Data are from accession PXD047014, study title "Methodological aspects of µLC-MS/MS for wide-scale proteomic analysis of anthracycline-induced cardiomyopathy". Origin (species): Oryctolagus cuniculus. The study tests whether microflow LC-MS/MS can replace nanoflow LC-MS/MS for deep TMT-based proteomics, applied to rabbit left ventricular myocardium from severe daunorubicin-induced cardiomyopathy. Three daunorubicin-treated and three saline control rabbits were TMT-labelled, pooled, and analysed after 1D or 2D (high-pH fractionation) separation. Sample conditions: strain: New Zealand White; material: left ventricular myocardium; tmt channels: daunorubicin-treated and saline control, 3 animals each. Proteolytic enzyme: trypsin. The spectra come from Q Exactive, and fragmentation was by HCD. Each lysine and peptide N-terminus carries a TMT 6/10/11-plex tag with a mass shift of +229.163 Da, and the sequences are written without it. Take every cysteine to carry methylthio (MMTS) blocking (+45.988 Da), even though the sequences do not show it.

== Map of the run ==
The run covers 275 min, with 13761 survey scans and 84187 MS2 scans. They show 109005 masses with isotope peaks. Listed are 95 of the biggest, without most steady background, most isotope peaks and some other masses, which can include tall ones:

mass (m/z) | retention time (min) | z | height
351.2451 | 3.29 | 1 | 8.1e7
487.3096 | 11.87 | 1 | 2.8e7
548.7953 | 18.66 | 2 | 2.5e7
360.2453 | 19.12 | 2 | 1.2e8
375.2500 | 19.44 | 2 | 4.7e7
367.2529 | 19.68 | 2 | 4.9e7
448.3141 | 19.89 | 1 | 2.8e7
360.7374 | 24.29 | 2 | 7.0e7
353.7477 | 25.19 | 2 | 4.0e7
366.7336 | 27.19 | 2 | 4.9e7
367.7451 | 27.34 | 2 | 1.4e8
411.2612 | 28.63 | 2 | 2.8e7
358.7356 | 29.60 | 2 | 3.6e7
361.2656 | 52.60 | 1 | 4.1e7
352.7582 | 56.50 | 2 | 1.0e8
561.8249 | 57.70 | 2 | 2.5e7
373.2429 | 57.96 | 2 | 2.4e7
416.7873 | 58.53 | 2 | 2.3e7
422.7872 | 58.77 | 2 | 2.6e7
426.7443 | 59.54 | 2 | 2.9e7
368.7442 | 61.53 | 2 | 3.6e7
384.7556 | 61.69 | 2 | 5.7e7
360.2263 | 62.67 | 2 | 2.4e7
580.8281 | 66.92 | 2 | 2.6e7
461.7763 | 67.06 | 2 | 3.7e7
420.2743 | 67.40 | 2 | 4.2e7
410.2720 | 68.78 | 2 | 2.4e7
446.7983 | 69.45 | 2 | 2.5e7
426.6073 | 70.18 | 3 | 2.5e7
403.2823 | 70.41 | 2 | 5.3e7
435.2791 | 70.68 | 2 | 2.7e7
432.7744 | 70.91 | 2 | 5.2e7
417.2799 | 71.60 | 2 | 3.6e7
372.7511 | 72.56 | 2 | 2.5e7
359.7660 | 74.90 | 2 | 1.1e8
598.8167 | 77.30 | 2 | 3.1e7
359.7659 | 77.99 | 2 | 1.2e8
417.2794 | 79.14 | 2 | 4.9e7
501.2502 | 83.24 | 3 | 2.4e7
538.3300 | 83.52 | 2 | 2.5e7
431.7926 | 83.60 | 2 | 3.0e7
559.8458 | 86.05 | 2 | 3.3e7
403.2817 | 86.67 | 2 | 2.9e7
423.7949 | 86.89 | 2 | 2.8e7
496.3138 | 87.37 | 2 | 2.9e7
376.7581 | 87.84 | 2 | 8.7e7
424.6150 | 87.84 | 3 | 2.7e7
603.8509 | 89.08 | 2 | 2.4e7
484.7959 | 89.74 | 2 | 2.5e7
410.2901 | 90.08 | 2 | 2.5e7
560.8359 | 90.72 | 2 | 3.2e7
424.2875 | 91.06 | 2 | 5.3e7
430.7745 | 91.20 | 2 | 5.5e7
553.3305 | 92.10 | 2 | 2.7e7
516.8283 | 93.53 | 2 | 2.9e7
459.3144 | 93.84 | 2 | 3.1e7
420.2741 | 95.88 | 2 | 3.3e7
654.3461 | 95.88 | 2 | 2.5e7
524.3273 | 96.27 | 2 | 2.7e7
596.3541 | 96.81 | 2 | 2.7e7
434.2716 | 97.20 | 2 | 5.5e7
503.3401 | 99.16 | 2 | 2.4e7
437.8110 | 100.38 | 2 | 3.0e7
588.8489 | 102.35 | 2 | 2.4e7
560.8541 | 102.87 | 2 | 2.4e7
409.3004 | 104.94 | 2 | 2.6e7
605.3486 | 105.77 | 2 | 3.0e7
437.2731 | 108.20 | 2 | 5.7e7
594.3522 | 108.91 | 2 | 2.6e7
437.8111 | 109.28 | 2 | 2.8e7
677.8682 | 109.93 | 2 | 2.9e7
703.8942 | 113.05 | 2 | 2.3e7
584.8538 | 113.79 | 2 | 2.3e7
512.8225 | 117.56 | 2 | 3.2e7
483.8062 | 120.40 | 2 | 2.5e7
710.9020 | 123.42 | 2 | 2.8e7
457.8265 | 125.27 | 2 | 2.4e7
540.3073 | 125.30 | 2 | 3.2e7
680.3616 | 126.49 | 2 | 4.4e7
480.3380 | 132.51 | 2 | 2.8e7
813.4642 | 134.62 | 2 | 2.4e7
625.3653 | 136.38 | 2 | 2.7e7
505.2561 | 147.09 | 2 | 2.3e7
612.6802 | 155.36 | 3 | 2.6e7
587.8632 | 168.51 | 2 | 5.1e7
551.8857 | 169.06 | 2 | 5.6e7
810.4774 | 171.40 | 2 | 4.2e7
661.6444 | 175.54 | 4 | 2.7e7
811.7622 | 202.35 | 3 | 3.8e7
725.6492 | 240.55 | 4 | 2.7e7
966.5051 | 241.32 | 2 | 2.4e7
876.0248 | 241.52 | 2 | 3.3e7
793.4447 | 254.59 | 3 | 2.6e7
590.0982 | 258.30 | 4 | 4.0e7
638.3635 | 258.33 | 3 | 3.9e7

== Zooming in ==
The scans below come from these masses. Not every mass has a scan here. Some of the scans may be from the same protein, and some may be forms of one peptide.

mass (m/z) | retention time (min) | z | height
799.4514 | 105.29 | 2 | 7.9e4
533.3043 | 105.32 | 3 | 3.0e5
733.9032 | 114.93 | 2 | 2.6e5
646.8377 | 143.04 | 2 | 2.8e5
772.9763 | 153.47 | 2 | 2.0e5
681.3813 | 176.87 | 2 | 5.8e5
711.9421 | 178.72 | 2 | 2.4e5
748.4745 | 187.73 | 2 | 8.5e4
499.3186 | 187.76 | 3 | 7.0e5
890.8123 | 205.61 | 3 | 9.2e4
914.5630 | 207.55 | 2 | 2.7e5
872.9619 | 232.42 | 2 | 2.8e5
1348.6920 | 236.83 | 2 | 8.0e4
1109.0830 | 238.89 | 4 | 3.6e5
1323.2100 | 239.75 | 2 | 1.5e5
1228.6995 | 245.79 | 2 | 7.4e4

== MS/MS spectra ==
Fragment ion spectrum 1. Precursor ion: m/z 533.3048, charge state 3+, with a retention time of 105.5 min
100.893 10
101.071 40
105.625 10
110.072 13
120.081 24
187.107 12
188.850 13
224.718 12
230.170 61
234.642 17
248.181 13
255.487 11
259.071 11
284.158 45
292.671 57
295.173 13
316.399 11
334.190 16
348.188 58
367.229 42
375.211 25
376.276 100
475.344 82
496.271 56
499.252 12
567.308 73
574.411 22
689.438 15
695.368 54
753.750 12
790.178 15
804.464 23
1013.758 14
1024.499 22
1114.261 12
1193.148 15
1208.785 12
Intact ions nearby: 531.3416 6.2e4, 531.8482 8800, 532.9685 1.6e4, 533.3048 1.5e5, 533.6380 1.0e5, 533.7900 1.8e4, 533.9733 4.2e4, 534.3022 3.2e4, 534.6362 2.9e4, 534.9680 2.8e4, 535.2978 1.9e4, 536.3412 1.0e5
Assignment: HEAQVDDVVK (99%)
From: Receptor expression-enhancing protein (A0A5F9DKV6)
Fragment ions: 376.276: y1+, 475.344: y2+, 574.411: y3+, 689.438: y4+, 804.464: y5+, 367.229: b1+, 496.271: b2+, 567.308: b3+, 284.158: b3++, 695.368: b4+, 348.188: b4++, 1024.499: b7+, 101.071: imm(Q), 110.072: imm(H), 230.170: tag ion

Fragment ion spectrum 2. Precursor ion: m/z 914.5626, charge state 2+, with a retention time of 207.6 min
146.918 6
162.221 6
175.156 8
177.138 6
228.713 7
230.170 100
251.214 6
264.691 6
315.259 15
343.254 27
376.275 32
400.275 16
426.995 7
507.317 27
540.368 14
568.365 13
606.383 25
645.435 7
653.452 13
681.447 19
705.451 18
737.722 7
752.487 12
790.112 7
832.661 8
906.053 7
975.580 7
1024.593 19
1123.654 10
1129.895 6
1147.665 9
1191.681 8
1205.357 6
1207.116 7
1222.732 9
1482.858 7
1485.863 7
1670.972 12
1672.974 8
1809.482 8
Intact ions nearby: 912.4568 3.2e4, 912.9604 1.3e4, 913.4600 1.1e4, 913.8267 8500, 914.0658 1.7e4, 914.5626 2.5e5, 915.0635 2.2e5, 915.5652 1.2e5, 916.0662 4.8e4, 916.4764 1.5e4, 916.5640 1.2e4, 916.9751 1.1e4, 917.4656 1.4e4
Assignment: LGPALATGNVVVMK (99%)
From: aldehyde dehydrogenase (NAD(+)) (ALDH2, A0A5F9DBD2)
Fragment ions: 376.275: y1+, 507.317: y2+, 606.383: y3+, 705.451: y4+, 975.580: y7+, 1147.665: y9+, 1485.863: y13+, 343.254: b1+, 400.275: b2+, 568.365: b4+, 681.447: b5+, 752.487: b6+, 1024.593: b9+, 1222.732: b11+, 315.259: a1+, 540.368: a4+, 653.452: a5+, 906.053: parent-NH3++, 230.170: tag ion

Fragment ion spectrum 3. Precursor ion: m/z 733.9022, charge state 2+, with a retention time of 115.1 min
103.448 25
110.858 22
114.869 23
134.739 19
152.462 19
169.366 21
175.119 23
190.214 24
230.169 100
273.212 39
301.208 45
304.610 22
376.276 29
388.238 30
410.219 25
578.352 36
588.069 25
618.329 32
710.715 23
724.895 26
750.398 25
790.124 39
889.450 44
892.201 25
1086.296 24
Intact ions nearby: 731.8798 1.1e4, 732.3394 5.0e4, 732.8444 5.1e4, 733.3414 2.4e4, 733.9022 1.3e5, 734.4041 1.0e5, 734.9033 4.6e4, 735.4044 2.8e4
Assignment: ASTEVGDMAK (90%)
From: Adenylate kinase 4, mitochondrial (AK4, G1SYD2)
Fragment ions: 376.276: y1+, 578.352: y3+, 750.398: y5+, 301.208: b1+, 388.238: b2+, 618.329: b4+, 889.450: b7+, 273.212: a1+, 724.895: parent-H2O++, 230.169: tag ion

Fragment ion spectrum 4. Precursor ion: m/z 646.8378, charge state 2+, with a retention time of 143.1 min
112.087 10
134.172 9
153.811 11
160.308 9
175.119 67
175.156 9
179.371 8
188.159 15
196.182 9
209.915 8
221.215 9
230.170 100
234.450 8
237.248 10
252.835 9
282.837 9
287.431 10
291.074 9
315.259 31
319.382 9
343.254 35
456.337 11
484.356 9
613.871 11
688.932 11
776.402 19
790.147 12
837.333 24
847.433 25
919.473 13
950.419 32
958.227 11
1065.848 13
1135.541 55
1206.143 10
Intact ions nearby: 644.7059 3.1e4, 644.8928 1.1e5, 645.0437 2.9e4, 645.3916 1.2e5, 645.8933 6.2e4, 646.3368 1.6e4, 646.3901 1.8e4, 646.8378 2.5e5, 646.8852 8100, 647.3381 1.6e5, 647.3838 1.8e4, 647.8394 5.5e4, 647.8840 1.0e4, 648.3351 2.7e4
Assignment: LLCGGGAAAER (99%)
From: aldehyde dehydrogenase (NAD(+)) (ALDH2, A0A5F9DBD2)
Fragment ions: 175.119: y1+, 837.333: y9+, 950.419: y10+, 343.254: b1+, 456.337: b2+, 776.402: b6+, 847.433: b7+, 315.259: a1+, 112.087: imm(R-NH3), 230.170: tag ion

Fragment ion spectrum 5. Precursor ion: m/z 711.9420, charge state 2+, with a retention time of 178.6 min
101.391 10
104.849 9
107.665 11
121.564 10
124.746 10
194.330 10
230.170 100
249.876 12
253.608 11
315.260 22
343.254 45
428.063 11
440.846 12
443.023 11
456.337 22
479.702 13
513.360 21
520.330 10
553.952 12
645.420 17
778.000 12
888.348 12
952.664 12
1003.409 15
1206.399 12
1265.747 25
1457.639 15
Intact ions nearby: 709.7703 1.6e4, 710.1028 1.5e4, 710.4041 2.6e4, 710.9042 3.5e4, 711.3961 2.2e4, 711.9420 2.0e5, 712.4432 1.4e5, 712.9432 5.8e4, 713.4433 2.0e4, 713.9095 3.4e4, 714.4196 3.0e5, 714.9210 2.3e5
Assignment: ILGYINSGK (95%)
From: aldehyde dehydrogenase (NAD(+)) (ALDH2, A0A5F9DBD2)
Fragment ions: 520.330: y3+, 343.254: b1+, 456.337: b2+, 513.360: b3+, 315.260: a1+, 230.170: tag ion

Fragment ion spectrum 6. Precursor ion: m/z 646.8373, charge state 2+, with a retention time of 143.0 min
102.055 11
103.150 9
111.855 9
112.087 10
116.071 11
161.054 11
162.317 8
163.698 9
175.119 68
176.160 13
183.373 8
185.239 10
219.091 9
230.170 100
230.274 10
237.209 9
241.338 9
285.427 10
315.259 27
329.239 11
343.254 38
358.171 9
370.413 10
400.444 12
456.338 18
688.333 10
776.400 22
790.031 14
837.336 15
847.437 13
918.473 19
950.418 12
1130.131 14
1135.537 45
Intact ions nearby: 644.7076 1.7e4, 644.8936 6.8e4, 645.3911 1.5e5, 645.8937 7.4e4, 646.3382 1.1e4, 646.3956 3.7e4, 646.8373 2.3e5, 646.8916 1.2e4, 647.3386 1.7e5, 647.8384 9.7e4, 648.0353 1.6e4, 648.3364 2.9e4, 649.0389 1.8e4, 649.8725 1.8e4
The same precursor as scan 4 and at about the same time. Recurring here: that scan's b1+, b2+, b6+, b7+, y1+, y9+ and y10+.
Assignment: LLCGGGAAAER (99%)
From: aldehyde dehydrogenase (NAD(+)) (ALDH2, A0A5F9DBD2)
Fragment ions: 175.119: y1+, 688.333: y8+, 837.336: y9+, 950.418: y10+, 343.254: b1+, 456.338: b2+, 776.400: b6+, 847.437: b7+, 918.473: b8+, 358.171: y3-NH3+, 315.259: a1+, 102.055: imm(E), 112.087: imm(R-NH3), 230.170: tag ion

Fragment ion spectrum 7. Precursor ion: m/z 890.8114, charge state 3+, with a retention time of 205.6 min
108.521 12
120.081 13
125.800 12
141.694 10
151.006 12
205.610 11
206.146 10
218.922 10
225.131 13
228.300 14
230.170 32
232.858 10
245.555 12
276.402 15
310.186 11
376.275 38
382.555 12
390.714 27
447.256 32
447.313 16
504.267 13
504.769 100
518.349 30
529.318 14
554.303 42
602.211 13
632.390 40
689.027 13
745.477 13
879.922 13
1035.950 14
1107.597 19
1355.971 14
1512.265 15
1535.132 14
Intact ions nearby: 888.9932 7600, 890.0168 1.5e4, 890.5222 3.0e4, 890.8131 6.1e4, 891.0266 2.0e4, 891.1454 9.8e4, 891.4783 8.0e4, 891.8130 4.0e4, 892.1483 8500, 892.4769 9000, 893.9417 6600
Assignment: none found

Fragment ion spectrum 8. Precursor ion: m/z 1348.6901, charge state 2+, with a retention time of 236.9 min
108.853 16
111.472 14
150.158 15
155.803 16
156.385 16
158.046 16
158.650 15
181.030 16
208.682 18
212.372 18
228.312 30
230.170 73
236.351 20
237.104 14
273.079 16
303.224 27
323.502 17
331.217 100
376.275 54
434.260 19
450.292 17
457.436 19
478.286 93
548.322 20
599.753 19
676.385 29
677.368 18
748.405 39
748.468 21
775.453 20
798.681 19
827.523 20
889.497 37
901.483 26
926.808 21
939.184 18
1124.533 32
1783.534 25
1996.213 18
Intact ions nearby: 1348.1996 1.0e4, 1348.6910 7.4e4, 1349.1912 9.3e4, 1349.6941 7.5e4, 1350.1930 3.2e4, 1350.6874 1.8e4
Assignment: TFPTVNPSTGEVICQVAEGDK (99%)
From: aldehyde dehydrogenase (NAD(+)) (ALDH2, A0A5F9DBD2)
Fragment ions: 376.275: y1+, 548.322: y3+, 677.368: y4+, 748.405: y5+, 1124.533: y8+, 331.217: b1+, 478.286: b2+, 676.385: b4+, 775.453: b5+, 889.497: b6+, 303.224: a1+, 450.292: a2+, 230.170: tag ion

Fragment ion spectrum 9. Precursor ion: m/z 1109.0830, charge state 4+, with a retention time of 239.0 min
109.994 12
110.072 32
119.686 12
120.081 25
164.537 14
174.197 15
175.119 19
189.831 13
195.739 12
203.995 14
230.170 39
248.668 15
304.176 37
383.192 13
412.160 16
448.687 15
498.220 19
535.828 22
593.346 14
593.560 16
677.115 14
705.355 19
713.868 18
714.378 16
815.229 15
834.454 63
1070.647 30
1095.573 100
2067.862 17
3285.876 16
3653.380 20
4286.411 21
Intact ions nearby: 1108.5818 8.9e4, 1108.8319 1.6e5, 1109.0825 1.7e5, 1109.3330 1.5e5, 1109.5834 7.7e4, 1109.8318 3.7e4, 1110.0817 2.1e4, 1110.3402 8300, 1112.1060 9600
Assignment: VYNLDFNPPHVPGIDDITGEPLIQQEDDKPEAVAAR picked at isotope +2 (60%)
From: Adenylate kinase 4, mitochondrial (AK4, G1SYD2), if the peptide is right
Fragment ions: 175.119: y1+, 1070.647: y8+, 535.828: y8++, 593.346: y9++, 834.454: b5+, 1095.573: b7+, 713.868: b10++, 705.355: b10-NH3++, 383.192: internal PGID, 498.220: internal PGIDD, 110.072: imm(H), 120.081: imm(F), 230.170: tag ion

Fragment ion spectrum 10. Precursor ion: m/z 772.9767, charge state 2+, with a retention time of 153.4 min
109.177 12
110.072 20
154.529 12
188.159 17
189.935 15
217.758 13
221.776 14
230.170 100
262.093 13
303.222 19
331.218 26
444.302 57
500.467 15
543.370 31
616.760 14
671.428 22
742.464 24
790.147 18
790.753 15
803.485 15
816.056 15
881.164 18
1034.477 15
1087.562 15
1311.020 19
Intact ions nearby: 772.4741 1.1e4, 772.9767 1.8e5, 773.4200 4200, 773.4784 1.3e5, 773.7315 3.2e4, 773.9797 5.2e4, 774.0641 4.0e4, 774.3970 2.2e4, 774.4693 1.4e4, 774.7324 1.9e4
Assignment: TLVQAEALNK (99%)
From: Adenylate kinase 4, mitochondrial (AK4, G1SYD2)
Fragment ions: 803.485: y5+, 331.218: b1+, 444.302: b2+, 543.370: b3+, 671.428: b4+, 742.464: b5+, 303.222: a1+, 230.170: tag ion

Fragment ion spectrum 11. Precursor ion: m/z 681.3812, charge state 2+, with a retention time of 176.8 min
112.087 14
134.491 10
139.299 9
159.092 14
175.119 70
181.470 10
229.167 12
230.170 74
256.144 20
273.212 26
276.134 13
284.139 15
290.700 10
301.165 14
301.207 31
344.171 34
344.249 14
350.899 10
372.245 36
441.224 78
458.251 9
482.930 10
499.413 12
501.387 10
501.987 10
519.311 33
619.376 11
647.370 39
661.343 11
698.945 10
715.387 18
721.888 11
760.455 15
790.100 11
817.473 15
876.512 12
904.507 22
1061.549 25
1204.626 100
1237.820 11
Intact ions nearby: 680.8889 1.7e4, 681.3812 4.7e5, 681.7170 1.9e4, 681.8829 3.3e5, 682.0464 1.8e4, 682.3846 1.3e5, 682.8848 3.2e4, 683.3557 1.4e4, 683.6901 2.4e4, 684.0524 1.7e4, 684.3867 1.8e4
Assignment: AAFQLGSPWR (99%)
From: aldehyde dehydrogenase (NAD(+)) (ALDH2, A0A5F9DBD2)
Fragment ions: 175.119: y1+, 458.251: y3+, 715.387: y6+, 1061.549: y9+, 301.207: b1+, 372.245: b2+, 519.311: b3+, 647.370: b4+, 760.455: b5+, 817.473: b6+, 904.507: b7+, 344.171: y2-NH3+, 441.224: y3-NH3+, 273.212: a1+, 344.249: a2+, 619.376: a4+, 876.512: a7+, 256.144: internal PW-CO, 276.134: internal FQ, 284.139: internal PW, 112.087: imm(R-NH3), 159.092: imm(W), 230.170: tag ion

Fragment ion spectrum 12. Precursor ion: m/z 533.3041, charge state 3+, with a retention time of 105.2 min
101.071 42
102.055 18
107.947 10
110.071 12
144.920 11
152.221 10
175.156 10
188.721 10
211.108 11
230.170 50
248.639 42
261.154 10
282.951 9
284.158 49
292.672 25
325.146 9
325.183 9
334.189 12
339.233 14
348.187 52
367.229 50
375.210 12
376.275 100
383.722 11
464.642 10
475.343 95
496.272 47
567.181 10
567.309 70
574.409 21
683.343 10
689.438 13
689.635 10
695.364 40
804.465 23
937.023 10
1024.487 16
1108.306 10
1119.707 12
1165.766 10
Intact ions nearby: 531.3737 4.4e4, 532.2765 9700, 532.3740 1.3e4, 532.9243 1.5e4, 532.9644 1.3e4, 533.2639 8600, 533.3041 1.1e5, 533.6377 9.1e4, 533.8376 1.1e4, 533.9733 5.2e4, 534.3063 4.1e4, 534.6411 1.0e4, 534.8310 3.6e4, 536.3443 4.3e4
Same precursor as scan 1 and at about the same time. Shared peaks include that scan's b4+, b4++, b7+, y1+, y2+, y3+, y4+ and y5+.
Assignment: HEAQVDDVVK (99%)
From: Receptor expression-enhancing protein (A0A5F9DKV6)
Fragment ions: 376.275: y1+, 475.343: y2+, 574.409: y3+, 689.438: y4+, 804.465: y5+, 367.229: b1+, 496.272: b2+, 248.639: b2++, 567.309: b3+, 284.158: b3++, 695.364: b4+, 348.187: b4++, 1024.487: b7+, 339.233: a1+, 101.071: imm(Q), 102.055: imm(E), 110.071: imm(H), 230.170: tag ion

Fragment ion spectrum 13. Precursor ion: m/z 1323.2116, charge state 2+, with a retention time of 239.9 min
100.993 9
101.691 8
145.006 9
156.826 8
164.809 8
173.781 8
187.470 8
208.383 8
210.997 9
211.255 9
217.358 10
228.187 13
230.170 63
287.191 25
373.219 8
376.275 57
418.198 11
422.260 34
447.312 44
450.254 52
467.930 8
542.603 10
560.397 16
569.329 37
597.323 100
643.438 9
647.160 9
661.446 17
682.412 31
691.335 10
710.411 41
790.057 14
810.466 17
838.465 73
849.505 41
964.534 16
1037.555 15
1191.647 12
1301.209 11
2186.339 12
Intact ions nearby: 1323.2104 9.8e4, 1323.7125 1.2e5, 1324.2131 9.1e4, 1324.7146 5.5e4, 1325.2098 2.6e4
Assignment: GYFIQPTVFGDVQDGMTIAK (99%)
From: aldehyde dehydrogenase (NAD(+)) (ALDH2, A0A5F9DBD2)
Fragment ions: 376.275: y1+, 447.312: y2+, 560.397: y3+, 661.446: y4+, 849.505: y6+, 964.534: y7+, 287.191: b1+, 450.254: b2+, 597.323: b3+, 710.411: b4+, 838.465: b5+, 643.438: y4-H2O+, 422.260: a2+, 569.329: a3+, 682.412: a4+, 810.466: a5+, 230.170: tag ion

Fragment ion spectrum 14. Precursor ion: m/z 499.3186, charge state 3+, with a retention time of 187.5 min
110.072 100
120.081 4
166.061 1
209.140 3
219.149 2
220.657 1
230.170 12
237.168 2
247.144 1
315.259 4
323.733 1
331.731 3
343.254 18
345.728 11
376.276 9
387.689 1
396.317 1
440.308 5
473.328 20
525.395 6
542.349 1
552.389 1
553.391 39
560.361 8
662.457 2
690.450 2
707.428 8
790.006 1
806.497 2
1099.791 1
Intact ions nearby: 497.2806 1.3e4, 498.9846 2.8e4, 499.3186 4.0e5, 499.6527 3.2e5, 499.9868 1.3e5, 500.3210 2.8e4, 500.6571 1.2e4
Assignment: IPLHVFSPK (99%)
From: PDZ and LIM domain 5 (PDLIM5, A0A5F9D4K6)
Fragment ions: 376.276: y1+, 473.328: y2+, 237.168: y2++, 560.361: y3+, 707.428: y4+, 806.497: y5+, 343.254: b1+, 440.308: b2+, 553.391: b3+, 690.450: b4+, 345.728: b4++, 542.349: y3-H2O+, 315.259: a1+, 525.395: a3+, 662.457: a4+, 219.149: internal VF-CO, 247.144: internal VF, 110.072: imm(H), 120.081: imm(F), 230.170: tag ion

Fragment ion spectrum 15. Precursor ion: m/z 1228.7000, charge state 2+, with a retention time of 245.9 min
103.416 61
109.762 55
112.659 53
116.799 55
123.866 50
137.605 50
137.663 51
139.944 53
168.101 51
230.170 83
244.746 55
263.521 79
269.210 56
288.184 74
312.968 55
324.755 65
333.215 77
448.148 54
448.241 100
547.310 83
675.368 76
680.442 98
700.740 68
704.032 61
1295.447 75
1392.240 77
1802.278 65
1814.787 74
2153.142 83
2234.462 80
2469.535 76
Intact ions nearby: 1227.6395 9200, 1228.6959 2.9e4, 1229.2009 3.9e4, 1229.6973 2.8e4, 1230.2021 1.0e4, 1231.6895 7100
Assignment: MSVQPTVSLGGFEITPPVVLR (60%)
From: Nucleophosmin (NPM1, B7NZF9), if the peptide is right
Fragment ions: 680.442: y6+, 448.241: b2+, 547.310: b3+, 675.368: b4+, 333.215: a1+, 230.170: tag ion

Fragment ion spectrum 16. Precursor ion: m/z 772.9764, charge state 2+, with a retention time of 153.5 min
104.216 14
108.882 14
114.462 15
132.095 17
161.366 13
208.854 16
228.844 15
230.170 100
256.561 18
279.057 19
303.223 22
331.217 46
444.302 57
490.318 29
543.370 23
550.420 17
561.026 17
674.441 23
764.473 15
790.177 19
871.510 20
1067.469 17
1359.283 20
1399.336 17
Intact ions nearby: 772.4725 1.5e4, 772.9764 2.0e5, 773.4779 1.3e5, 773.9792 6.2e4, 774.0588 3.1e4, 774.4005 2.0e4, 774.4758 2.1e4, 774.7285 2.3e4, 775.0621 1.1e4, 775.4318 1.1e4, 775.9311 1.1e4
Same precursor as scan 10 and at about the same time. Shared peaks include scan 10's b1+, b2+ and b3+.
Assignment: TLVQAEALNK (99%)
From: Adenylate kinase 4, mitochondrial (AK4, G1SYD2)
Fragment ions: 490.318: y2+, 674.441: y4+, 331.217: b1+, 444.302: b2+, 543.370: b3+, 871.510: b6+, 303.223: a1+, 230.170: tag ion

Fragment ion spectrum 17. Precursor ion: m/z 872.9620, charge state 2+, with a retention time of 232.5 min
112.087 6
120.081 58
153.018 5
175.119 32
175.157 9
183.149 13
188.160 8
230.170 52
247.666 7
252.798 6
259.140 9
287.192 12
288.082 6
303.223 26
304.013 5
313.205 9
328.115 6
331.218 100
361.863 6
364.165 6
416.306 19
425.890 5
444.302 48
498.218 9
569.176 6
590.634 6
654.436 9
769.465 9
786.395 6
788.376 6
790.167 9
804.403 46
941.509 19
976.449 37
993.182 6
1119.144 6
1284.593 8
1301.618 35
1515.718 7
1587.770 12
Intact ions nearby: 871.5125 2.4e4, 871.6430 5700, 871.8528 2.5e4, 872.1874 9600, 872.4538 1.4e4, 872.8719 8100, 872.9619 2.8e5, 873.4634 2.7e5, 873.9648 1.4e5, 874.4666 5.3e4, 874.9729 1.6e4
Assignment: TIPIDGDFFSFTR (99%)
From: aldehyde dehydrogenase (NAD(+)) (ALDH2, A0A5F9DBD2)
Fragment ions: 175.119: y1+, 804.403: y6+, 976.449: y8+, 1301.618: y11+, 331.218: b1+, 444.302: b2+, 654.436: b4+, 769.465: b5+, 941.509: b7+, 259.140: y2-NH3+, 786.395: y6-H2O+, 1284.593: y11-NH3+, 303.223: a1+, 416.306: a2+, 288.082: internal DGD, 498.218: internal PIDGD, 112.087: imm(R-NH3), 120.081: imm(F), 230.170: tag ion

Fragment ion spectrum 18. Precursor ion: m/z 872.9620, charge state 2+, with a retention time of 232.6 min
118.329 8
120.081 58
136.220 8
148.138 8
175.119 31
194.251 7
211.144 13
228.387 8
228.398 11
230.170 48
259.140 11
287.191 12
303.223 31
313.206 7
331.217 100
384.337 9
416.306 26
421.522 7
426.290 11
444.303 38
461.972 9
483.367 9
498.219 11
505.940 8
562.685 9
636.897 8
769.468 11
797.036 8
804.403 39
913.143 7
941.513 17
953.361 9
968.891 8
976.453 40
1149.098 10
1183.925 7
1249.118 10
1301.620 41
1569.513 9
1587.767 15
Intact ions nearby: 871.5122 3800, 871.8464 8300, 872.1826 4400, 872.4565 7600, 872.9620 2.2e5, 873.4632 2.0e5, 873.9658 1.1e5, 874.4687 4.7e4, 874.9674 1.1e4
The same precursor as scan 17 and at about the same time. Recurring here: scan 17's b1+, b2+, b5+, b7+, y1+, y6+, y8+ and y11+.
Assignment: TIPIDGDFFSFTR (90%)
From: aldehyde dehydrogenase (NAD(+)) (ALDH2, A0A5F9DBD2)
Fragment ions: 175.119: y1+, 804.403: y6+, 976.453: y8+, 1301.620: y11+, 331.217: b1+, 444.303: b2+, 769.468: b5+, 941.513: b7+, 259.140: y2-NH3+, 426.290: b2-H2O+, 303.223: a1+, 416.306: a2+, 211.144: internal IP, 498.219: internal PIDGD, 120.081: imm(F), 230.170: tag ion

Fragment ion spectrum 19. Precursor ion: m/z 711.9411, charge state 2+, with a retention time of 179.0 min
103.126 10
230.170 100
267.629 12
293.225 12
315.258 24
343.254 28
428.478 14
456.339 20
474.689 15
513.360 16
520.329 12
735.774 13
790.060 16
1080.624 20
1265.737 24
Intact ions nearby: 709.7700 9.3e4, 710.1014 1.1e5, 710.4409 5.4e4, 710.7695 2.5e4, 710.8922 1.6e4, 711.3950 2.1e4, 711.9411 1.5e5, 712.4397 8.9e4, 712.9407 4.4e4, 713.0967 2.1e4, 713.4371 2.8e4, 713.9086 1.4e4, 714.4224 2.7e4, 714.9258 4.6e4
Same precursor as scan 5 and at about the same time. The peaks in common include scan 5's b1+, b2+, b3+ and y3+.
Assignment: ILGYINSGK (98%)
From: aldehyde dehydrogenase (NAD(+)) (ALDH2, A0A5F9DBD2)
Fragment ions: 520.329: y3+, 1080.624: y8+, 343.254: b1+, 456.339: b2+, 513.360: b3+, 315.258: a1+, 230.170: tag ion

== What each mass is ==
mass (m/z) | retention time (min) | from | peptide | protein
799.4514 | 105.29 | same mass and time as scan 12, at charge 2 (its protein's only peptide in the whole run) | HEAQVDDVVK | Receptor expression-enhancing protein (A0A5F9DKV6) (rests on one peptide)
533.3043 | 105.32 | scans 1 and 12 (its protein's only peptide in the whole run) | HEAQVDDVVK | Receptor expression-enhancing protein (A0A5F9DKV6) (rests on one peptide)
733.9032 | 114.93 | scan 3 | ASTEVGDMAK | AK4
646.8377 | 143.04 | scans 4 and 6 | LLCGGGAAAER | ALDH2
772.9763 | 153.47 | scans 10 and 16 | TLVQAEALNK | AK4
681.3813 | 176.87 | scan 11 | AAFQLGSPWR | ALDH2
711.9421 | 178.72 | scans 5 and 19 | ILGYINSGK | ALDH2
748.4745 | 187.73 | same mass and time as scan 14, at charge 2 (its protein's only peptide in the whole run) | IPLHVFSPK | PDLIM5 (rests on one peptide)
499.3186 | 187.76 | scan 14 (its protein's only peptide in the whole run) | IPLHVFSPK | PDLIM5 (rests on one peptide)
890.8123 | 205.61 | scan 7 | unknown | -
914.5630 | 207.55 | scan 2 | LGPALATGNVVVMK | ALDH2
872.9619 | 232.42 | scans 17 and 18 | TIPIDGDFFSFTR | ALDH2
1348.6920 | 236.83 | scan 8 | TFPTVNPSTGEVICQVAEGDK | ALDH2
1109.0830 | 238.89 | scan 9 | VYNLDFNPPHVPGIDDITGEPLIQQEDDKPEAVAAR picked at isotope +2 (uncertain) | AK4, if the peptide is right
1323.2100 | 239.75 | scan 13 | GYFIQPTVFGDVQDGMTIAK | ALDH2
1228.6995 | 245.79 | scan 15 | MSVQPTVSLGGFEITPPVVLR (uncertain) | NPM1, if the peptide is right

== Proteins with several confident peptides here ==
- Scans 2, 4, 5, 6, 8, 11, 13, 17, 18 and 19: 7 peptides of aldehyde dehydrogenase (NAD(+)) (ALDH2, A0A5F9DBD2). These scans cover residues 57-77, 89-98, 164-176, 200-213, 374-382 and 388-418 of its 671 residues.
- Scans 3, 10 and 16: 2 peptides of Adenylate kinase 4, mitochondrial (AK4, G1SYD2). These scans cover residues 46-55 and 93-102 of its 223 residues. Scan 9 may belong here too.